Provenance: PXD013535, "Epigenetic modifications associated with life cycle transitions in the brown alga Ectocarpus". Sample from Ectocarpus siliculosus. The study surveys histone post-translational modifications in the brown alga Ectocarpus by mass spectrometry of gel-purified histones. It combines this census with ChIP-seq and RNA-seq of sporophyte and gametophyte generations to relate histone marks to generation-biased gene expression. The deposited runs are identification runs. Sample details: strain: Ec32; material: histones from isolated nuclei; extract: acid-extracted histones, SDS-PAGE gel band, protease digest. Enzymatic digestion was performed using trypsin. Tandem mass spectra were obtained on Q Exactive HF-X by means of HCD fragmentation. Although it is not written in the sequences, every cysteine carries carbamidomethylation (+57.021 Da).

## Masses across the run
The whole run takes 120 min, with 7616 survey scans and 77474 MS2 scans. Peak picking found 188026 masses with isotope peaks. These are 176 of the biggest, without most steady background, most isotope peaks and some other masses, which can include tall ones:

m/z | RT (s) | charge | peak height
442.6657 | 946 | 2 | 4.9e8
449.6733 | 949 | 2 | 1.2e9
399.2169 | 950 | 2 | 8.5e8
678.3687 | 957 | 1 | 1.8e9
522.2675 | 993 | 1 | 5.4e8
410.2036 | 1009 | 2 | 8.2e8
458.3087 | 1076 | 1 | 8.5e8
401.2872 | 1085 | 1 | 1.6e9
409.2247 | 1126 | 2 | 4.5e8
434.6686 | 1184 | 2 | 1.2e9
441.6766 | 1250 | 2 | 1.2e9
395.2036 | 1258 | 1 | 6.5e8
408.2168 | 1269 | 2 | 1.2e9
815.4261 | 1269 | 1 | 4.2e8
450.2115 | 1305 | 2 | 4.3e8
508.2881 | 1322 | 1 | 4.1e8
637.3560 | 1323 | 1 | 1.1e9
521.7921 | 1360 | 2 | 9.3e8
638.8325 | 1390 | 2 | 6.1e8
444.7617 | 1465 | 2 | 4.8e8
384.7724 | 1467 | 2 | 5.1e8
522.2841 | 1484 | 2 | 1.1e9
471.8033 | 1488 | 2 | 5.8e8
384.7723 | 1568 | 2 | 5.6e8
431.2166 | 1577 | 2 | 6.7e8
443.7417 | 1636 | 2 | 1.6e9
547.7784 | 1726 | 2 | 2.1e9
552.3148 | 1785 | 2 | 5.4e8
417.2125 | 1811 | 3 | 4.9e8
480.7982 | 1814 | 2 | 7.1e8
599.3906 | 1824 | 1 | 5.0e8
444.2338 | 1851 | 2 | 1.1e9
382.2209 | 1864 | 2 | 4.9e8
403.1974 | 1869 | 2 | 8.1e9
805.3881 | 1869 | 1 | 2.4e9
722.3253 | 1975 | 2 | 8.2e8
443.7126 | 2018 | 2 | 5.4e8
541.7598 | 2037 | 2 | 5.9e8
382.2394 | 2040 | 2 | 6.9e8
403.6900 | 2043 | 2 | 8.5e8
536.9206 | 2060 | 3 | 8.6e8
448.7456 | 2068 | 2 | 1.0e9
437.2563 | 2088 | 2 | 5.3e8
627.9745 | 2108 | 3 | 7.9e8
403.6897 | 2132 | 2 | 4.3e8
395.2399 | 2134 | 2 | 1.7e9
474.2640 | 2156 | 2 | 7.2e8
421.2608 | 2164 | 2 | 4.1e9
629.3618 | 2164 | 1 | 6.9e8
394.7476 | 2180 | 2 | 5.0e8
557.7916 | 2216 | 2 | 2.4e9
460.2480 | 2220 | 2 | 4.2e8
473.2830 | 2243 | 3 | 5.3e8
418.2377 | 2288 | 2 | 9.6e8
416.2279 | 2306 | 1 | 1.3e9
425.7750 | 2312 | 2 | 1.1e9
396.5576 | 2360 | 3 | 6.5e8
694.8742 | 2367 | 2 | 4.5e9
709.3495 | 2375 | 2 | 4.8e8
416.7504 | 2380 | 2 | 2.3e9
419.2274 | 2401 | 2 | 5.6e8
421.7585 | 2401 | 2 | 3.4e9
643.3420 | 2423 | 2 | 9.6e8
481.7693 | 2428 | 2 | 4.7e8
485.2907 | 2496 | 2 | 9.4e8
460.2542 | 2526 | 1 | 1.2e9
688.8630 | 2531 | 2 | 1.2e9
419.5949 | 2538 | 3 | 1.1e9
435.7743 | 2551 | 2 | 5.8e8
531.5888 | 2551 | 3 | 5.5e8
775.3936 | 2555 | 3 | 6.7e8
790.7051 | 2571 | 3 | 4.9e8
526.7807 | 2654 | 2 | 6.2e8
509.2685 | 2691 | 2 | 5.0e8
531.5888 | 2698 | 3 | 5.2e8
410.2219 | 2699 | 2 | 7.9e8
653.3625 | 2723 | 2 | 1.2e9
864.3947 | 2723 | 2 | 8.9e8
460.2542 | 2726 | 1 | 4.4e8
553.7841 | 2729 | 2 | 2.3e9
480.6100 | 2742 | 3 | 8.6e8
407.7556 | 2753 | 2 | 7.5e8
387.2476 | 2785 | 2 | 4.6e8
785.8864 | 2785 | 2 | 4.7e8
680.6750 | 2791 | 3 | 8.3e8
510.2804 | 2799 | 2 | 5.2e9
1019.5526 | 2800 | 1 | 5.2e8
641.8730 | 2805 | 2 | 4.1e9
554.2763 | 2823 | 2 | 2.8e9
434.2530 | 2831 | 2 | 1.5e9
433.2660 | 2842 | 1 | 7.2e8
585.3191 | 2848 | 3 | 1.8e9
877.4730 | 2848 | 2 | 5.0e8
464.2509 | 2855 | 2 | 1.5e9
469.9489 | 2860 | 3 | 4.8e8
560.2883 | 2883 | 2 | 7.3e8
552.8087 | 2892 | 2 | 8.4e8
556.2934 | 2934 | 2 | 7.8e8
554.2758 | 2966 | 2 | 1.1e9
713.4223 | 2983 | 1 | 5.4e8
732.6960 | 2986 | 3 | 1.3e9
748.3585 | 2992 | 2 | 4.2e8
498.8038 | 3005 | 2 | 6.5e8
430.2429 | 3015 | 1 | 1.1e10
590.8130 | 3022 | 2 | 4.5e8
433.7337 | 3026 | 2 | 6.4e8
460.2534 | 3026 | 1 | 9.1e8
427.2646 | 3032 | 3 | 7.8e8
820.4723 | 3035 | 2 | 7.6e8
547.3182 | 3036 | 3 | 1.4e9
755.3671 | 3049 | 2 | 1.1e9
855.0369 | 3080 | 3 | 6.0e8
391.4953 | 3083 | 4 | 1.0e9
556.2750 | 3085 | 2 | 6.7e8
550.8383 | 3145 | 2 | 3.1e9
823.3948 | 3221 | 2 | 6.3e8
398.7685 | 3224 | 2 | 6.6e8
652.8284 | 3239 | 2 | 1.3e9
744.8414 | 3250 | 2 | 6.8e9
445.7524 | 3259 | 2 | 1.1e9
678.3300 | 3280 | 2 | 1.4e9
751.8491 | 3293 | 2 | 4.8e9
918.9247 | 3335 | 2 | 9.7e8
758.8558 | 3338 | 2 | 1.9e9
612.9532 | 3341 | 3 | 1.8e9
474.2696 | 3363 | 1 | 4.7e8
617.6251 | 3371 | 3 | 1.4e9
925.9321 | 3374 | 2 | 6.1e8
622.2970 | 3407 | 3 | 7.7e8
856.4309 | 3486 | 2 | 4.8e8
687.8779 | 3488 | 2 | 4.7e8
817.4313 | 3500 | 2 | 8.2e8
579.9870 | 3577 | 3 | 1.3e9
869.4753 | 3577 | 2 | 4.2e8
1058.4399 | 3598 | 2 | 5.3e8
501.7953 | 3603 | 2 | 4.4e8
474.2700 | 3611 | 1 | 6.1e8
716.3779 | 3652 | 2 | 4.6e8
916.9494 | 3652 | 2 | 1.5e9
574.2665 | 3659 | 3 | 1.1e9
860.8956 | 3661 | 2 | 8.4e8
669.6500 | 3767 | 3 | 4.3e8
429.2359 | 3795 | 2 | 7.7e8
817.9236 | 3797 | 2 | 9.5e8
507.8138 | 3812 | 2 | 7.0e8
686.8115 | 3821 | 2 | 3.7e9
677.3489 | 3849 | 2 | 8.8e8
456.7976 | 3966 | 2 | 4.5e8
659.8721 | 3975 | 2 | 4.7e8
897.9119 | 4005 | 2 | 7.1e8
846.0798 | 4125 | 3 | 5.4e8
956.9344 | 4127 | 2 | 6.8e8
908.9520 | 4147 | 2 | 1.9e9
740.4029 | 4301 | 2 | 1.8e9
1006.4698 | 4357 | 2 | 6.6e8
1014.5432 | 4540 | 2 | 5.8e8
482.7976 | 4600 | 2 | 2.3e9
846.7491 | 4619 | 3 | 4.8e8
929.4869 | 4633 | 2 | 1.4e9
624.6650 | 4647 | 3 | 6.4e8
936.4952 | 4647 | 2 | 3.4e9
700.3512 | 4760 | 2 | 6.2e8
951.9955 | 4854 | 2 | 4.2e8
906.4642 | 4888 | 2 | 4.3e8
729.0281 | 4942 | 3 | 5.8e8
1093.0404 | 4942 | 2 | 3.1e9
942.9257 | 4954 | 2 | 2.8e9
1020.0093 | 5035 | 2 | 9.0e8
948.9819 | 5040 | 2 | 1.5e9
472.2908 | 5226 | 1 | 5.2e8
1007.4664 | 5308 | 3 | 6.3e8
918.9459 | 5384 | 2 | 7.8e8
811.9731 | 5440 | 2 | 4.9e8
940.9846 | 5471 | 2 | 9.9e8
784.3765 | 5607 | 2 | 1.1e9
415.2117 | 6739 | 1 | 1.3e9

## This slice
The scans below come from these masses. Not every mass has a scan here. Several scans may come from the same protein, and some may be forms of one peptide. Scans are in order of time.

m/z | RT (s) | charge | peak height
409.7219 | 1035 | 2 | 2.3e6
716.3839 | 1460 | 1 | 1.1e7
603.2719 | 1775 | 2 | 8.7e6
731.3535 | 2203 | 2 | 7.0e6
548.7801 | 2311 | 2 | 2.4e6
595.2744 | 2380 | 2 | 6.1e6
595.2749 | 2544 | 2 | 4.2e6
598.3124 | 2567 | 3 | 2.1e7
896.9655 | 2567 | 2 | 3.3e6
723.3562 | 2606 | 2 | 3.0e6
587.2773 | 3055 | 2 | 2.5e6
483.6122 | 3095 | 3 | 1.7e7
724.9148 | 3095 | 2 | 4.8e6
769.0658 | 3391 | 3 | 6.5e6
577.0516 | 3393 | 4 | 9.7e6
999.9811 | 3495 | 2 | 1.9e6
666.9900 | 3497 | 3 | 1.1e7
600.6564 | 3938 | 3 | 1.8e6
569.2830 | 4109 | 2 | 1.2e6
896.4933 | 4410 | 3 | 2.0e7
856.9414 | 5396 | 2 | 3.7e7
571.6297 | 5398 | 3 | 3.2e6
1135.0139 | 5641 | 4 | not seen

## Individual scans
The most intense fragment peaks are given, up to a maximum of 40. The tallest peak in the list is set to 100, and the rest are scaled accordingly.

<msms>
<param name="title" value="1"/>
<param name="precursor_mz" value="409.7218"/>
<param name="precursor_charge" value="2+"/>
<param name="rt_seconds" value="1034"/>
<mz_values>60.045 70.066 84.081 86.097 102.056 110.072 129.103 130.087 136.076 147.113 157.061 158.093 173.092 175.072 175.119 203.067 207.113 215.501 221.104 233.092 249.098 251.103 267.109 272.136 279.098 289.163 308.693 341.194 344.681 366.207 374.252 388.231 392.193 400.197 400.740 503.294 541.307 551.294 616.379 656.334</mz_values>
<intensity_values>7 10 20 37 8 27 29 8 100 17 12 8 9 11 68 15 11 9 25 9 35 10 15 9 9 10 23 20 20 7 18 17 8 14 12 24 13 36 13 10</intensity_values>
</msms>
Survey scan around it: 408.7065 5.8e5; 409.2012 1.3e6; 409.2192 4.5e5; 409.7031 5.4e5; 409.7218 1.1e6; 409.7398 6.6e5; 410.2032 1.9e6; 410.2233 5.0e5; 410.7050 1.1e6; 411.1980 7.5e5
Assignment: SDLEAKR
Assignment confidence: 0.99
Identified fragments: 60.05: a1, 84.08: imm K-NH3, 86.10: imm L/I, 102.06: imm E, 158.09: y1-NH3, 175.07: a2, 175.12: y1, 203.07: b2, 308.69: y5++, 366.21: y6++, 374.25: y3, 503.29: y4, 616.38: y5

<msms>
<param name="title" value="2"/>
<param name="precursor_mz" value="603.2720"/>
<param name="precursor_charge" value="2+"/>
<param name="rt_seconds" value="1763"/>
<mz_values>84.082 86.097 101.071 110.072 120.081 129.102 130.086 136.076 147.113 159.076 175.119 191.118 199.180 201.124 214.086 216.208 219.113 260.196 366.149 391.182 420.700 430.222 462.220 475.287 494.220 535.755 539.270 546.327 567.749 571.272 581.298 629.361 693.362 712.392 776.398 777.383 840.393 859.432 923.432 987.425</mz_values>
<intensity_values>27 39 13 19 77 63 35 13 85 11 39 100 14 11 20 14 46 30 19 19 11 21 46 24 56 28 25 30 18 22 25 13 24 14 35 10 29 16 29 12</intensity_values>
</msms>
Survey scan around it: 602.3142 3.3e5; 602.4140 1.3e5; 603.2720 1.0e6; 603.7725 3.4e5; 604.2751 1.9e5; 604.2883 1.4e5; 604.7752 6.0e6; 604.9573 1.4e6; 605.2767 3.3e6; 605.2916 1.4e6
Assignment: AFM[Oxidation]M[Dioxidation]MASQIK
Assignment confidence: 0.45
Not ruled out: AFM[Oxidation]MM[Dioxidation]ASQIK - 0.45
Identified fragments (first sequence): 84.08: imm K-NH3, 86.10: imm L/I, 101.07: imm Q, 120.08: imm F, 129.10: y1-H2O, 130.09: y1-NH3, 147.11: y1, 159.08: internal AS, 191.12: a2, 219.11: b2, 260.20: y2, 366.15: b3, 420.70: y7++, 462.22: y8-CH4SO++, 475.29: y4, 494.22: y8++, 535.76: y9-CH4SO++, 546.33: y5, 567.75: y9++, 571.27: parent-CH4SO++, 840.39: y7, 923.43: y8-CH4SO, 987.43: y8

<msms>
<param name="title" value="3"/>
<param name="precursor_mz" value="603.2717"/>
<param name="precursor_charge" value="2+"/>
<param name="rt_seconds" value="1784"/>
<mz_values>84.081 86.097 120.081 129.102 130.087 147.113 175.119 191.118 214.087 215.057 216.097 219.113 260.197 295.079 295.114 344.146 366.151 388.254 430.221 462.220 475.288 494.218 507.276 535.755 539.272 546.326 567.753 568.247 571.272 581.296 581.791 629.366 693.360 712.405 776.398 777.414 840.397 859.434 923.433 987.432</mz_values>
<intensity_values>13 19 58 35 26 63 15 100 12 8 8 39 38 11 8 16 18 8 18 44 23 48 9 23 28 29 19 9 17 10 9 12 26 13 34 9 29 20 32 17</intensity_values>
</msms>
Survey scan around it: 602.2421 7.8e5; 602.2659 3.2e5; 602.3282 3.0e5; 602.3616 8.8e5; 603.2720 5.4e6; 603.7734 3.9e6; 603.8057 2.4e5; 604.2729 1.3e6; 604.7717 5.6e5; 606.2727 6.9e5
Assignment: AFM[Oxidation]M[Dioxidation]MASQIK
Assignment confidence: 0.45
Not ruled out: AFM[Oxidation]MM[Dioxidation]ASQIK - 0.40
Identified fragments (first sequence): 84.08: imm K-NH3, 86.10: imm L/I, 120.08: imm F, 129.10: y1-H2O, 130.09: y1-NH3, 147.11: y1, 191.12: a2, 216.10: internal SQ, 219.11: b2, 260.20: y2, 295.08: internal M[Dioxidation]M, 295.11: internal FM[Oxidation], 366.15: b3, 388.25: y3, 462.22: y8-CH4SO++, 475.29: y4, 494.22: y8++, 535.76: y9-CH4SO++, 546.33: y5, 567.75: y9++, 571.27: parent-CH4SO++, 840.40: y7, 923.43: y8-CH4SO, 987.43: y8

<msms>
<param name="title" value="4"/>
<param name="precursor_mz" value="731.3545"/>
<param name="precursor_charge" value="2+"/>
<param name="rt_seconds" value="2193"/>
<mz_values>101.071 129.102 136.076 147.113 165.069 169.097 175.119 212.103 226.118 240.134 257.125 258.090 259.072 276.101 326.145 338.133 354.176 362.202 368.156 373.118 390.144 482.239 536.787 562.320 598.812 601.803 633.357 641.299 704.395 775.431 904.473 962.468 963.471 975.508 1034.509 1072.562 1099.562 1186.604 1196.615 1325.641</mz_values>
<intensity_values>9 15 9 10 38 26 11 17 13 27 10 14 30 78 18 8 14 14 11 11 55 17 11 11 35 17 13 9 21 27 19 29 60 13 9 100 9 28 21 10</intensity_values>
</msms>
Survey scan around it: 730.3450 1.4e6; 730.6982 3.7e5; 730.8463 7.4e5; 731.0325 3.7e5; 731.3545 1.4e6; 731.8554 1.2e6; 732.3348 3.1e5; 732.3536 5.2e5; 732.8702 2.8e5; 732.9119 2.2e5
Assignment: M[Oxidation]QNPAEAAATVSGAK
Assignment confidence: 0.99
Identified fragments: 101.07: imm Q, 129.10: y1-H2O, 147.11: y1, 169.10: internal PA, 212.10: b2-CH4SO, 258.09: b2-H2O, 259.07: b2-NH3, 276.10: b2, 326.15: b3-CH4SO, 362.20: y4, 373.12: b3-NH3, 390.14: b3, 536.79: y12++, 562.32: y6, 633.36: y7, 704.40: y8, 775.43: y9, 904.47: y10, 975.51: y11, 1072.56: y12, 1186.60: y13

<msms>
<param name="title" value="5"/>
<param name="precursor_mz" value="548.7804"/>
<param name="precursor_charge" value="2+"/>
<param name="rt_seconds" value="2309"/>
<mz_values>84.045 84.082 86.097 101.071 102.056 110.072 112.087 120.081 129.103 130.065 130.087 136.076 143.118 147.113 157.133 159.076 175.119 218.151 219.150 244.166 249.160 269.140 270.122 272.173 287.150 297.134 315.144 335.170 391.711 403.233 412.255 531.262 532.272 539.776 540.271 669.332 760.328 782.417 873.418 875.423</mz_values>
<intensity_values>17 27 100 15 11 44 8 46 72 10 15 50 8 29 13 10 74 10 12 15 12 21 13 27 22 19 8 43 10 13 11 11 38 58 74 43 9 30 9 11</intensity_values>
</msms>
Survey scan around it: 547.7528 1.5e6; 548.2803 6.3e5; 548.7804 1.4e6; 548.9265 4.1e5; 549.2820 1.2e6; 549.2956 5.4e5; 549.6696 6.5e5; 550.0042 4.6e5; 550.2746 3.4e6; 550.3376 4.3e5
Assignment: QWLHEIDR
Assignment confidence: 0.99
Identified fragments: 84.05: imm E-H2O, 86.10: imm L/I, 101.07: a1, 102.06: imm E, 110.07: imm H, 112.09: imm R-NH3, 175.12: y1, 287.15: a2, 297.13: b2-H2O, 315.14: b2, 335.17: y5++, 391.71: y6++, 403.23: y3, 532.27: y4, 539.78: parent-H2O++, 540.27: parent-NH3++, 669.33: y5, 782.42: y6

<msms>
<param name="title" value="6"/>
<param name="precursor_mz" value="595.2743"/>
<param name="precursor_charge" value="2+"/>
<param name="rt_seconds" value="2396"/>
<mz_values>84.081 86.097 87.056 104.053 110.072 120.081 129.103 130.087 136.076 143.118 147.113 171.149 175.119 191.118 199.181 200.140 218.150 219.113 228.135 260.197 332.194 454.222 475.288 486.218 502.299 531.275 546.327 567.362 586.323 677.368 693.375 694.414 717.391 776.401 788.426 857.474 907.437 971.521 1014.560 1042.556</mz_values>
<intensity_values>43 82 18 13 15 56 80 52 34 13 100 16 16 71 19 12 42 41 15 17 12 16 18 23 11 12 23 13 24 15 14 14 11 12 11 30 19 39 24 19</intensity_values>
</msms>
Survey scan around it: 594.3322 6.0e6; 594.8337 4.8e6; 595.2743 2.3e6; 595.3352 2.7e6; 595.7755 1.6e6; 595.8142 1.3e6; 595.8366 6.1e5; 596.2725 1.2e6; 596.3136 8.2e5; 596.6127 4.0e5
Assignment: AFM[Oxidation]M[Oxidation]MASQIK
Assignment confidence: 0.95
Identified fragments: 84.08: imm K-NH3, 86.10: imm L/I, 104.05: imm M, 120.08: imm F, 129.10: y1-H2O, 130.09: y1-NH3, 147.11: y1, 191.12: a2, 219.11: b2, 260.20: y2, 454.22: y8-CH4SO++, 475.29: y4, 486.22: y8++, 546.33: y5, 677.37: y6, 907.44: y8-CH4SO

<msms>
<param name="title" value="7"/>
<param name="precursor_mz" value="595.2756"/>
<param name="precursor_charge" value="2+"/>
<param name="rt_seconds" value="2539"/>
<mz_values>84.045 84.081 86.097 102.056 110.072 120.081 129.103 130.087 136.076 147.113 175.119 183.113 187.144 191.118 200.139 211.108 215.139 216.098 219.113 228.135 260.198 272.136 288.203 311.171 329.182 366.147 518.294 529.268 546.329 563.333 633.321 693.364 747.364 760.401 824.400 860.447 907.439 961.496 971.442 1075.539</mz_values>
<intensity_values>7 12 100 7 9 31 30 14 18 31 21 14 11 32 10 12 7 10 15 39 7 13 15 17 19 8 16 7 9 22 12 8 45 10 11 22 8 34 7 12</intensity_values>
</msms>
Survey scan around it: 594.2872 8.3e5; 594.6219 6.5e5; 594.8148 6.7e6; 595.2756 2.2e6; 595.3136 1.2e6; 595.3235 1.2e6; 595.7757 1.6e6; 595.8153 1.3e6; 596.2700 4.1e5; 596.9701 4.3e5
Same precursor as scan 6, but 2 min later. A modification may sit on another residue here, which would move the fragments between the two sites. The peaks in common include that scan's b2, y1, y2 and y5.
Assignment: AFM[Oxidation]MM[Oxidation]ASQIK
Assignment confidence: 0.95
Identified fragments: 84.05: imm Q-NH3, 84.08: imm K-NH3, 86.10: imm L/I, 120.08: imm F, 129.10: y1-H2O, 130.09: y1-NH3, 147.11: y1, 191.12: a2, 219.11: b2, 260.20: y2, 311.17: internal SQI-H2O, 329.18: internal SQI, 366.15: b3, 546.33: y5, 693.36: y6, 760.40: y7-CH4SO, 824.40: y7, 907.44: y8-CH4SO, 971.44: y8

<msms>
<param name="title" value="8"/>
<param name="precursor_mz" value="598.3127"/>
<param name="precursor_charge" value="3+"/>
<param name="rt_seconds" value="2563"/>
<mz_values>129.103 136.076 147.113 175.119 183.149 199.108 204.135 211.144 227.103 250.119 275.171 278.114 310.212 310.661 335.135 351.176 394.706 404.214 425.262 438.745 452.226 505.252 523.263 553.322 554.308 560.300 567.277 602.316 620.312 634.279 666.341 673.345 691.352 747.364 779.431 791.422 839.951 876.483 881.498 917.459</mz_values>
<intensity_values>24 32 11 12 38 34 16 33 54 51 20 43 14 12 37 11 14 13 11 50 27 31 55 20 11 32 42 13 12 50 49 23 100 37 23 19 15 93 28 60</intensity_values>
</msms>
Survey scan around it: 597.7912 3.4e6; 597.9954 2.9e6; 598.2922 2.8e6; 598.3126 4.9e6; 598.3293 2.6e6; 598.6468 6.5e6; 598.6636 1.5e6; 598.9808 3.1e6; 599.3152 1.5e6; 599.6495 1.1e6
Assignment: AAAHTAPAPEPLVYEAGK
Assignment confidence: 0.99
Identified fragments: 129.10: y1-H2O, 136.08: imm Y, 147.11: y1, 183.15: internal PL-CO, 199.11: internal PE-CO, 204.14: y2, 211.14: internal PL, 227.10: internal PE, 275.17: y3, 310.21: internal PLV, 310.66: b7++, 351.18: b4, 394.71: b9++, 404.21: y4, 438.75: y8++, 452.23: b5, 505.25: b6-H2O, 523.26: b6, 567.28: y5, 602.32: internal PLVYE, 620.31: b7, 666.34: y6, 673.35: b8-H2O, 691.35: b8, 779.43: y7, 876.48: y8

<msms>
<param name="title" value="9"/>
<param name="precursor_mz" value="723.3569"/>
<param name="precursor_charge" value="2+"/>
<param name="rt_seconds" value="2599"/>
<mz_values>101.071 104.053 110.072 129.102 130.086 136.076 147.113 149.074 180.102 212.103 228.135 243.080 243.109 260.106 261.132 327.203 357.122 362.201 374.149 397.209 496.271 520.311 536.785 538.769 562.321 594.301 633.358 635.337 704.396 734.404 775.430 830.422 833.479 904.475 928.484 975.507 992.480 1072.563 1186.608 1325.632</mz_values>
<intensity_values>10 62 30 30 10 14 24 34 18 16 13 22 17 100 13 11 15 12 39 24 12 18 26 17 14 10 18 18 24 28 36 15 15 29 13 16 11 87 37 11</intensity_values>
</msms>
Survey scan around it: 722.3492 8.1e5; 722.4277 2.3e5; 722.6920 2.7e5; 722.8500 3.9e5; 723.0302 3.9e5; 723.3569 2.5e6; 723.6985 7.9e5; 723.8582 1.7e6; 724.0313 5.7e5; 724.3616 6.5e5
Against scan 4, the neutral mass is about 16.00 Da lighter. Recurring here: that scan's y7, y8, y9, y10, y11, y12, y12++ and y13. Shifted by that mass: that scan's b2 to 260.11, b3 to 374.15.
Assignment: MQNPAEAAATVSGAK
Assignment confidence: 0.99
Identified fragments: 101.07: imm Q, 104.05: imm M, 129.10: y1-H2O, 130.09: y1-NH3, 147.11: y1, 212.10: internal NP, 243.08: b2-NH3, 243.11: internal QN, 260.11: b2, 357.12: b3-NH3, 362.20: y4, 374.15: b3, 536.79: y12++, 562.32: y6, 633.36: y7, 704.40: y8, 775.43: y9, 904.48: y10, 975.51: y11, 1072.56: y12, 1186.61: y13

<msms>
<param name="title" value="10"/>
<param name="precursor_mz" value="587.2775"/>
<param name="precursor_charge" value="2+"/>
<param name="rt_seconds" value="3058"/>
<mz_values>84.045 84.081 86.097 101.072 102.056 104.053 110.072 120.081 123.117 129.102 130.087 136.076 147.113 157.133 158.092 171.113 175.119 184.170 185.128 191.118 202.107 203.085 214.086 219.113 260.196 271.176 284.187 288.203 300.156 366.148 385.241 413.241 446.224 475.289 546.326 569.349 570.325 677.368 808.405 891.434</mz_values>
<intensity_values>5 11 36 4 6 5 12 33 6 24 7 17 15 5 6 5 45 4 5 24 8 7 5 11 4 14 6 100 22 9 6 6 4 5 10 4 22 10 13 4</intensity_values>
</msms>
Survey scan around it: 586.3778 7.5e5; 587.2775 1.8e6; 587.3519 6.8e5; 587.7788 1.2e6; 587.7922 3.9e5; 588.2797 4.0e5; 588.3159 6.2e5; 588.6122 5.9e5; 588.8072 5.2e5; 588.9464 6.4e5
Relative to scan 6, this peptide measures about 15.99 Da lighter. Recurring here: scan 6's b2, y1, y2, y4, y5 and y6.
Assignment: AFM[Oxidation]MMASQIK
Assignment confidence: 0.99
Identified fragments: 84.05: imm Q-NH3, 84.08: imm K-NH3, 86.10: imm L/I, 101.07: imm Q, 104.05: imm M, 120.08: imm F, 129.10: y1-H2O, 130.09: y1-NH3, 147.11: y1, 191.12: a2, 219.11: b2, 260.20: y2, 366.15: b3, 475.29: y4, 546.33: y5, 677.37: y6, 808.41: y7

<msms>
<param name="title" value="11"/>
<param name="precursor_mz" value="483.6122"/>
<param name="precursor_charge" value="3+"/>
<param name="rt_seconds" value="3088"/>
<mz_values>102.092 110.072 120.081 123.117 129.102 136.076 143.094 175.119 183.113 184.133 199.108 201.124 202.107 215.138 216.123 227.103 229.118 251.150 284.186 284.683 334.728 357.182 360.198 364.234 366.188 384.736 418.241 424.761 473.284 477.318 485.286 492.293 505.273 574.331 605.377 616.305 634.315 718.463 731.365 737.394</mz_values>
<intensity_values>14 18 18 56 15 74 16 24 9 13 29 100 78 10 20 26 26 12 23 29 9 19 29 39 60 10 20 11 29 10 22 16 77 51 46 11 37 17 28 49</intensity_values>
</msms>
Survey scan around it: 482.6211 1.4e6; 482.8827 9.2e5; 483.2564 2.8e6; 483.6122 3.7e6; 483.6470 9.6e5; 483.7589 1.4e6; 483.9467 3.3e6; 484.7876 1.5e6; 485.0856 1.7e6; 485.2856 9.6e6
Assignment: IIHIAGIPESGVSR
Assignment confidence: 0.99
Identified fragments: 110.07: imm H, 175.12: y1, 357.18: y7-H2O++, 364.23: b3, 366.19: y7++, 418.24: y4, 477.32: b4, 505.27: y5, 605.38: b6, 616.31: y6-H2O, 634.32: y6, 718.46: b7, 731.37: y7
Further peaks fit a co-eluting peptide: DLYTLANR, 2+, precursor 483.26. Ions: 229.12: b2, 360.20: y3, 473.28: y4, 574.33: y5, 737.39: y6

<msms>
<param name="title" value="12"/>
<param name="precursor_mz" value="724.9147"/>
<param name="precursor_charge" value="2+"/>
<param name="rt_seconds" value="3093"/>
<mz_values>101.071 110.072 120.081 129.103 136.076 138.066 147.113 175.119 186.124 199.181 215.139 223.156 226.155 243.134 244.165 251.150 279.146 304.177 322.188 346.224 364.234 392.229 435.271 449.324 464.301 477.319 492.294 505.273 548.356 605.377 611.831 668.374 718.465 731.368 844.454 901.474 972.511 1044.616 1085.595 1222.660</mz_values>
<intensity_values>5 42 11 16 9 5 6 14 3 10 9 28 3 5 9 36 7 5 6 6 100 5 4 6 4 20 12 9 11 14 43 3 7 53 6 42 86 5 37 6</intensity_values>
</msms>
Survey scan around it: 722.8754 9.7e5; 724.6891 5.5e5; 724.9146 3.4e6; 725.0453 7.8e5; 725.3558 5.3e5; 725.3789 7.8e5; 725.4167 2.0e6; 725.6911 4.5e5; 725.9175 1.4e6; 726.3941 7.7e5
Same neutral mass as scan 11, at another charge and at about the same time. Recurring here: that scan's b3, b4, b6, b7, y1, y5 and y7.
Assignment: IIHIAGIPESGVSR
Assignment confidence: 0.99
Identified fragments: 110.07: imm H, 175.12: y1, 199.18: a2, 223.16: internal IH-CO, 251.15: internal IH, 322.19: internal HIA, 346.22: b3-H2O, 364.23: b3, 435.27: internal IHIA, 449.32: a4, 477.32: b4, 505.27: y5, 548.36: b5, 605.38: b6, 611.83: y12++, 668.37: y13++, 718.47: b7, 731.37: y7, 844.45: y8, 901.47: y9, 972.51: y10, 1085.60: y11, 1222.66: y12

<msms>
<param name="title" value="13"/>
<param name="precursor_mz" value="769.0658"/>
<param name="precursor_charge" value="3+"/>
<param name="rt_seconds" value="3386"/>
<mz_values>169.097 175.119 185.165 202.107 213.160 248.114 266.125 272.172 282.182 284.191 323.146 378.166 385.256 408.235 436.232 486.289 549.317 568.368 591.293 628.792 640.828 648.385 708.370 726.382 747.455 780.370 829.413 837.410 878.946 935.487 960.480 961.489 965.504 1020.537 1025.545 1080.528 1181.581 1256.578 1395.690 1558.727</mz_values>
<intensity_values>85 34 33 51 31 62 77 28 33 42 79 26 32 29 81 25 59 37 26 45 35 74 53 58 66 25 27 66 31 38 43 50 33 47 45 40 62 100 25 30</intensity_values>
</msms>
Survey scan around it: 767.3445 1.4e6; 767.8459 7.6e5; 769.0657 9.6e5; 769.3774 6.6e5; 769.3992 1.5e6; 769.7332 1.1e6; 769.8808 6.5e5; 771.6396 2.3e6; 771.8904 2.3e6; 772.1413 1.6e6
Assignment: GAHGIIVVYDVTDKESFNNVK
Assignment confidence: 0.99
Identified fragments: 185.17: internal IV-CO, 213.16: internal IV, 248.11: b3-H2O, 266.13: b3, 323.15: b4, 378.17: internal VYD, 408.24: a5, 436.23: b5, 549.32: b6, 591.29: y10++, 640.83: y11++, 648.39: b7, 708.37: y6, 726.38: b14-NH3++, 747.46: b8, 829.41: y14++, 837.41: y7, 878.95: y15++, 935.49: y16++, 965.50: y8, 1020.54: y18++, 1025.55: b10, 1080.53: y9, 1181.58: y10, 1395.69: y12, 1558.73: y13

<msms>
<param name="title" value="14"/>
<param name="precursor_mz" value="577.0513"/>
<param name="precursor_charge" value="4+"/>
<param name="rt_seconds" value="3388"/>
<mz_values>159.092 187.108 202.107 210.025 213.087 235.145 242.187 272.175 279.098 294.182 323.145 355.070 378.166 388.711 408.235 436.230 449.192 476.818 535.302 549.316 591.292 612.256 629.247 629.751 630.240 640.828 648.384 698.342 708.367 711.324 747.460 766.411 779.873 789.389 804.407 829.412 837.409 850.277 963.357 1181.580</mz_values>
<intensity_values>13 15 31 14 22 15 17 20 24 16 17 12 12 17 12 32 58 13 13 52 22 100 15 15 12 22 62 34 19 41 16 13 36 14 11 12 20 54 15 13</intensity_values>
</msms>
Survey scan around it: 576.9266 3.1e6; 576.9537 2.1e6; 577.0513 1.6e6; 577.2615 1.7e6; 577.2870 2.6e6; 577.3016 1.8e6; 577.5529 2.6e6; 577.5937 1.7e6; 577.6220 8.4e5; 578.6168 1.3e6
Same neutral mass as scan 13, at another charge and at about the same time. Recurring here: that scan's b6, b7, y6, y7, y10, y10++, y11++ and y14++.
Assignment: GAHGIIVVYDVTDKESFNNVK
Assignment confidence: 0.99
Identified fragments: 323.15: b4, 378.17: internal VYD, 408.24: a5, 436.23: b5, 549.32: b6, 591.29: y10++, 640.83: y11++, 648.38: b7, 698.34: y12++, 708.37: y6, 779.87: y13++, 829.41: y14++, 837.41: y7, 1181.58: y10

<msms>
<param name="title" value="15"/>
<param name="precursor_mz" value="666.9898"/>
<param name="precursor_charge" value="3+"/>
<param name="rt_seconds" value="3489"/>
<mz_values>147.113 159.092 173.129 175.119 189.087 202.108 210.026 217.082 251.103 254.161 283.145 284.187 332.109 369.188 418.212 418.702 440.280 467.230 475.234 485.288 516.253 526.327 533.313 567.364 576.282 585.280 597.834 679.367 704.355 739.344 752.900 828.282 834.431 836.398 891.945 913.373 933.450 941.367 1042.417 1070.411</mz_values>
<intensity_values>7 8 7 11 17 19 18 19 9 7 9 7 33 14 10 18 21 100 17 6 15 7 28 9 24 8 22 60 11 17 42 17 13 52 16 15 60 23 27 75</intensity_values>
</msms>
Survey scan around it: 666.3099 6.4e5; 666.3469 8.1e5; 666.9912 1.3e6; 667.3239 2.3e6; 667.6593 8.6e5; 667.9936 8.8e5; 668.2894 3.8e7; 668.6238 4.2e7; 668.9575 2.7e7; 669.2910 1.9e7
Assignment: SEDYFYEGEPIAVRPAR
Assignment confidence: 0.99
Identified fragments: 175.12: y1, 189.09: a2, 217.08: b2, 332.11: b3, 440.28: y8++, 533.31: y10++, 597.83: y11++, 679.37: y12++, 752.90: y13++, 834.43: y14++, 891.95: y15++

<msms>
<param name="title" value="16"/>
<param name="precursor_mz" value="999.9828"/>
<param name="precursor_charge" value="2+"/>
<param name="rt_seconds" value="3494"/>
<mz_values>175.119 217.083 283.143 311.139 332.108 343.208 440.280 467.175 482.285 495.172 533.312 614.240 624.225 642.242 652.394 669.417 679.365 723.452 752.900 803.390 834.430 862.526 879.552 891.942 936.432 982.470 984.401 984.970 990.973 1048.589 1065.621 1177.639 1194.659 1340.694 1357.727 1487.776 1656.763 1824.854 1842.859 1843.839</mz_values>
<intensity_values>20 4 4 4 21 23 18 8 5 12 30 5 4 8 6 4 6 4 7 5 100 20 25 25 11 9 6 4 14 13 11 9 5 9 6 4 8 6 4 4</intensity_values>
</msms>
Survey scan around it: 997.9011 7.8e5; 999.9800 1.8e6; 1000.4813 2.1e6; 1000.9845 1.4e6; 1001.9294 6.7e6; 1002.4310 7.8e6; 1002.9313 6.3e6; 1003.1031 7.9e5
The same neutral mass as scan 15, in a different charge state and at about the same time. The peaks in common include that scan's b3, y1, y8++, y10++, y12++, y13++, y14++ and y15++.
Assignment: SEDYFYEGEPIAVRPAR
Assignment confidence: 0.99
Identified fragments: 175.12: y1, 217.08: b2, 283.14: internal YF-CO, 311.14: internal YF, 332.11: b3, 343.21: y3, 440.28: y8++, 467.18: a4, 482.29: y4-NH3, 495.17: b4, 533.31: y10++, 624.23: b5-H2O, 642.24: b5, 652.39: y6-NH3, 669.42: y6, 679.37: y12++, 752.90: y13++, 834.43: y14++, 862.53: y8-NH3, 879.55: y8, 891.94: y15++, 990.97: parent-H2O++, 1048.59: y10-NH3, 1065.62: y10, 1177.64: y11-NH3, 1194.66: y11, 1340.69: y12-NH3, 1357.73: y12, 1487.78: y13-NH3, 1656.76: b14, 1824.85: b16

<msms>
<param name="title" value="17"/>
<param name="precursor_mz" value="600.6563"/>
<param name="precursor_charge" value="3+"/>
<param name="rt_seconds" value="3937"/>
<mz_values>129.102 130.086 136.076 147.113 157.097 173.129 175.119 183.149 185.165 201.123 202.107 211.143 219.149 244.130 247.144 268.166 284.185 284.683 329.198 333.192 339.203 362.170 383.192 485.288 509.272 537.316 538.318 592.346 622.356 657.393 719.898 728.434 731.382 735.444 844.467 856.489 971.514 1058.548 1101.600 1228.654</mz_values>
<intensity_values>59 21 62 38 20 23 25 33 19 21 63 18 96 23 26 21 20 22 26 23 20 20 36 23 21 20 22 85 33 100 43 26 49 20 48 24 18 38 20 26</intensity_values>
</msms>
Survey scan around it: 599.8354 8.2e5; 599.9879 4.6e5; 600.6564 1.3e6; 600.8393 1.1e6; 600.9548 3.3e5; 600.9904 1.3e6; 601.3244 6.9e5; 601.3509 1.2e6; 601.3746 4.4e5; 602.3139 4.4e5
Assignment: VFDPLGLSDGAAPGDIKK
Assignment confidence: 0.99
Identified fragments: 129.10: y1-H2O, 130.09: y1-NH3, 147.11: y1, 219.15: a2, 247.14: b2, 268.17: internal PLG, 329.20: y6++, 362.17: b3, 383.19: internal DPLG, 657.39: y6, 719.90: y15++, 728.43: y7, 856.49: y9, 971.51: y10, 1058.55: y11, 1228.65: y13
Further peaks fit a co-eluting peptide: QPLQILGTGFK, 2+, precursor 601.35. Ions: 339.20: b3, 509.27: y5, 622.36: y6, 735.44: y7

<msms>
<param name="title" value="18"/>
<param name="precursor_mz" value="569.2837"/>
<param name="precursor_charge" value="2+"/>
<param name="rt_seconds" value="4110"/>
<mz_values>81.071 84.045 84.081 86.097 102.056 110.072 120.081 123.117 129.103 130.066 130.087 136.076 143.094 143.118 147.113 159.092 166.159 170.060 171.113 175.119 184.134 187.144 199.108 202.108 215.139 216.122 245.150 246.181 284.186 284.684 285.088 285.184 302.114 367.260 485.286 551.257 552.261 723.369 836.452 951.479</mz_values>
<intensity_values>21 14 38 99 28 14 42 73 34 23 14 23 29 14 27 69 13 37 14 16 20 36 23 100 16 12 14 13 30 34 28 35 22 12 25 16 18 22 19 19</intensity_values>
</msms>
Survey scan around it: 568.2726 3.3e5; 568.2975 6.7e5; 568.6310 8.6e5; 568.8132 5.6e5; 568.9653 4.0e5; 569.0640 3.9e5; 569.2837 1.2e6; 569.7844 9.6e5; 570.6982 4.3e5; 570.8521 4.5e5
Assignment: no confident match

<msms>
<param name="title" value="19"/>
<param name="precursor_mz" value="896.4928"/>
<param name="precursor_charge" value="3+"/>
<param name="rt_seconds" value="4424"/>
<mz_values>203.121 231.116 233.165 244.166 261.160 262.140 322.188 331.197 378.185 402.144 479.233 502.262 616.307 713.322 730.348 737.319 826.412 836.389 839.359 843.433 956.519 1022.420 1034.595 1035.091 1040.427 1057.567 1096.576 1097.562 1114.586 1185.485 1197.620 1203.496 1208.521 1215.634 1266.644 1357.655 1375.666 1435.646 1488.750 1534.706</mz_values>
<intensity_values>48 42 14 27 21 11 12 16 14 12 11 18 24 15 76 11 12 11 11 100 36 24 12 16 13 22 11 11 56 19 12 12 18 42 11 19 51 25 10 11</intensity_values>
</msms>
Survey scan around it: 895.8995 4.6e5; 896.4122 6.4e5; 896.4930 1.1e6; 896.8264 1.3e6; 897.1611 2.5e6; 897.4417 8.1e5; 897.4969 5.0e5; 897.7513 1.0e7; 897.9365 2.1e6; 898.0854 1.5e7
Assignment: unidentified

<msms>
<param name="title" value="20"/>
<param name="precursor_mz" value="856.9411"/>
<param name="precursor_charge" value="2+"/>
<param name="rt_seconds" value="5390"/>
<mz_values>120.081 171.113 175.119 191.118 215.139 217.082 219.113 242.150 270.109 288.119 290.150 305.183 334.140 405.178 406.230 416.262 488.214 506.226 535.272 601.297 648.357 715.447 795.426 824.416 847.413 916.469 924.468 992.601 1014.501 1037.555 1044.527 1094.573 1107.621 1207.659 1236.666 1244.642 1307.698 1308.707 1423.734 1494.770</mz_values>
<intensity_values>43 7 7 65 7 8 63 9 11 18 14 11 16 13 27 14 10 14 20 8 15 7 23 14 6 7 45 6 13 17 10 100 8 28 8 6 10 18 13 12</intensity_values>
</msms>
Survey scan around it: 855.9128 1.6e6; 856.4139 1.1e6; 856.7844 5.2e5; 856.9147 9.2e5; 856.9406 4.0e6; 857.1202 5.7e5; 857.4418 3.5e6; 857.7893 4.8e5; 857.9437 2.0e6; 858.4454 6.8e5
Assignment: AFADTLGIEFLETSAK
Assignment confidence: 0.99
Identified fragments: 120.08: imm F, 191.12: a2, 215.14: internal TL, 217.08: internal DT, 219.11: b2, 270.11: internal ADT-H2O, 288.12: internal ADT, 290.15: b3, 305.18: y3, 334.14: internal FAD, 405.18: b4, 406.23: y4, 488.21: b5-H2O, 506.23: b5, 535.27: y5, 601.30: b6-H2O, 648.36: y6, 795.43: y7, 924.47: y8, 1037.56: y9, 1094.57: y10, 1207.66: y11, 1308.71: y12, 1423.73: y13, 1494.77: y14
Further peaks fit a co-eluting peptide: AVLQITSDGAPSALSIQENAWGLAR, 3+, precursor 856.79. Ions: 171.11: b2, 175.12: y1, 416.26: y4, 916.47: y8, 1044.53: y9, 1244.64: y11

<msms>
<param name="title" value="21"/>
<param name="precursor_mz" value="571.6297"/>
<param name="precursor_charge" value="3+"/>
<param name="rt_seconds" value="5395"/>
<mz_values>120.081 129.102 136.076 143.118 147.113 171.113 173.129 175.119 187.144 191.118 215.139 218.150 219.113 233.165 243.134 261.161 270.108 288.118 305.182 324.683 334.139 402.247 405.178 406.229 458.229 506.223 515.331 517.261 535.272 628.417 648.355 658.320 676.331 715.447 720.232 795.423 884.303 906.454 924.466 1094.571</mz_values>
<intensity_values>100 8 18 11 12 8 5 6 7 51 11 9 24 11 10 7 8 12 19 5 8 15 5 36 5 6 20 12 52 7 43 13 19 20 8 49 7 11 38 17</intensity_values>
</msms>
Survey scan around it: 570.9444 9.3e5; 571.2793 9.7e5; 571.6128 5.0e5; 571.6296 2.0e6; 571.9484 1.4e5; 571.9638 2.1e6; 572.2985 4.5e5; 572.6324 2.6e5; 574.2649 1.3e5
The same neutral mass as scan 20, at another charge and at about the same time. Shared peaks include that scan's b5, y3, y4, y5, y6, y7, y8 and y10.
Assignment: AFADTLGIEFLETSAK
Assignment confidence: 0.99
Identified fragments: 120.08: imm F, 129.10: y1-H2O, 143.12: internal LG-CO, 147.11: y1, 171.11: internal LG, 187.14: internal TL-CO, 191.12: a2, 215.14: internal TL, 218.15: y2, 219.11: b2, 233.17: internal FL-CO, 243.13: internal IE, 261.16: internal FL, 270.11: internal ADT-H2O, 288.12: internal ADT, 305.18: y3, 324.68: y6++, 334.14: internal FAD, 405.18: b4, 406.23: y4, 506.22: b5, 517.26: y5-H2O, 535.27: y5, 648.36: y6, 658.32: b7-H2O, 676.33: b7, 795.42: y7, 906.45: y8-H2O, 924.47: y8, 1094.57: y10

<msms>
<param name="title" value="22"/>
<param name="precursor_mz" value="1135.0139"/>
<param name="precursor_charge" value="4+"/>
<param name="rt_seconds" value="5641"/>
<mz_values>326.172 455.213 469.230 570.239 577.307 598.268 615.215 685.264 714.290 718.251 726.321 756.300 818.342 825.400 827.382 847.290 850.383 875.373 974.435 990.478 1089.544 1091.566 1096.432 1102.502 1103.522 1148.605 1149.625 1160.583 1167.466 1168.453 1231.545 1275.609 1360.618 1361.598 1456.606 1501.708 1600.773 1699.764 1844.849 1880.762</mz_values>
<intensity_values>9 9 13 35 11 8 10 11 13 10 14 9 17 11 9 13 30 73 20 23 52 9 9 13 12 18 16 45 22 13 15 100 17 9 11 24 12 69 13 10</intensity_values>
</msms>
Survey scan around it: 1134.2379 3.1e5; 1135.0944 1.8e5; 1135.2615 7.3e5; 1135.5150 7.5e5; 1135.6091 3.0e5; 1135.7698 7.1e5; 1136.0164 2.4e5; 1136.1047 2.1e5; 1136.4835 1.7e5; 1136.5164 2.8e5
Assignment: unknown

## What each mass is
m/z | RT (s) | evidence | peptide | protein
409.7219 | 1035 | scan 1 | SDLEAKR | Rab1B
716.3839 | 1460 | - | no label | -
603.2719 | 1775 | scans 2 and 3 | AFM[Oxidation]M[Dioxidation]MASQIK (site uncertain) | Rab1B
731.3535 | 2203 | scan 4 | M[Oxidation]QNPAEAAATVSGAK | XRRM domain-containing protein (D7FZL9)
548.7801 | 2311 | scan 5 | QWLHEIDR | Rab1B
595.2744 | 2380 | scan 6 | AFM[Oxidation]M[Oxidation]MASQIK | Rab1B
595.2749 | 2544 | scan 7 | AFM[Oxidation]MM[Oxidation]ASQIK | Rab1B
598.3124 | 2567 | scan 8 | AAAHTAPAPEPLVYEAGK | XRRM domain-containing protein (D7FZL9)
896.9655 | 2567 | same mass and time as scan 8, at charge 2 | AAAHTAPAPEPLVYEAGK | XRRM domain-containing protein (D7FZL9)
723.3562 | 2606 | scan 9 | MQNPAEAAATVSGAK | XRRM domain-containing protein (D7FZL9)
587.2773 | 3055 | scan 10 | AFM[Oxidation]MMASQIK | Rab1B
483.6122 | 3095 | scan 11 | IIHIAGIPESGVSR | XRRM domain-containing protein (D7FZL9)
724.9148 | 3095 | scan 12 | IIHIAGIPESGVSR | XRRM domain-containing protein (D7FZL9)
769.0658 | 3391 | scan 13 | GAHGIIVVYDVTDKESFNNVK | Rab1B
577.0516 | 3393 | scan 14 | GAHGIIVVYDVTDKESFNNVK | Rab1B
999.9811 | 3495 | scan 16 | SEDYFYEGEPIAVRPAR | XRRM domain-containing protein (D7FZL9)
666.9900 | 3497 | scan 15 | SEDYFYEGEPIAVRPAR | XRRM domain-containing protein (D7FZL9)
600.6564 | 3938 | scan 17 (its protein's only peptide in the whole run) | VFDPLGLSDGAAPGDIKK | LHCP21 (rests on one peptide)
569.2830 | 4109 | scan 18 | no label | -
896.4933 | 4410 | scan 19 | no label | -
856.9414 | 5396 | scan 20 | AFADTLGIEFLETSAK | Rab1B
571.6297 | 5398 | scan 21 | AFADTLGIEFLETSAK | Rab1B
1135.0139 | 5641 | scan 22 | no label | -

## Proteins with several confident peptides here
- Scans 1, 2, 3, 5, 6, 7, 10, 13, 14, 20 and 21: 5 peptides of Rab1B, RAB family GTPase (Rab1B, D7FNV2). These scans cover residues 80-108, 123-129, 138-153 and 161-170 of its 203 residues.
- Scans 4, 8, 9, 11, 12, 15 and 16: 4 peptides of XRRM domain-containing protein (Esi_0378_0013, D7FZL9). These scans cover residues 126-142, 148-179 and 208-222 of its 296 residues.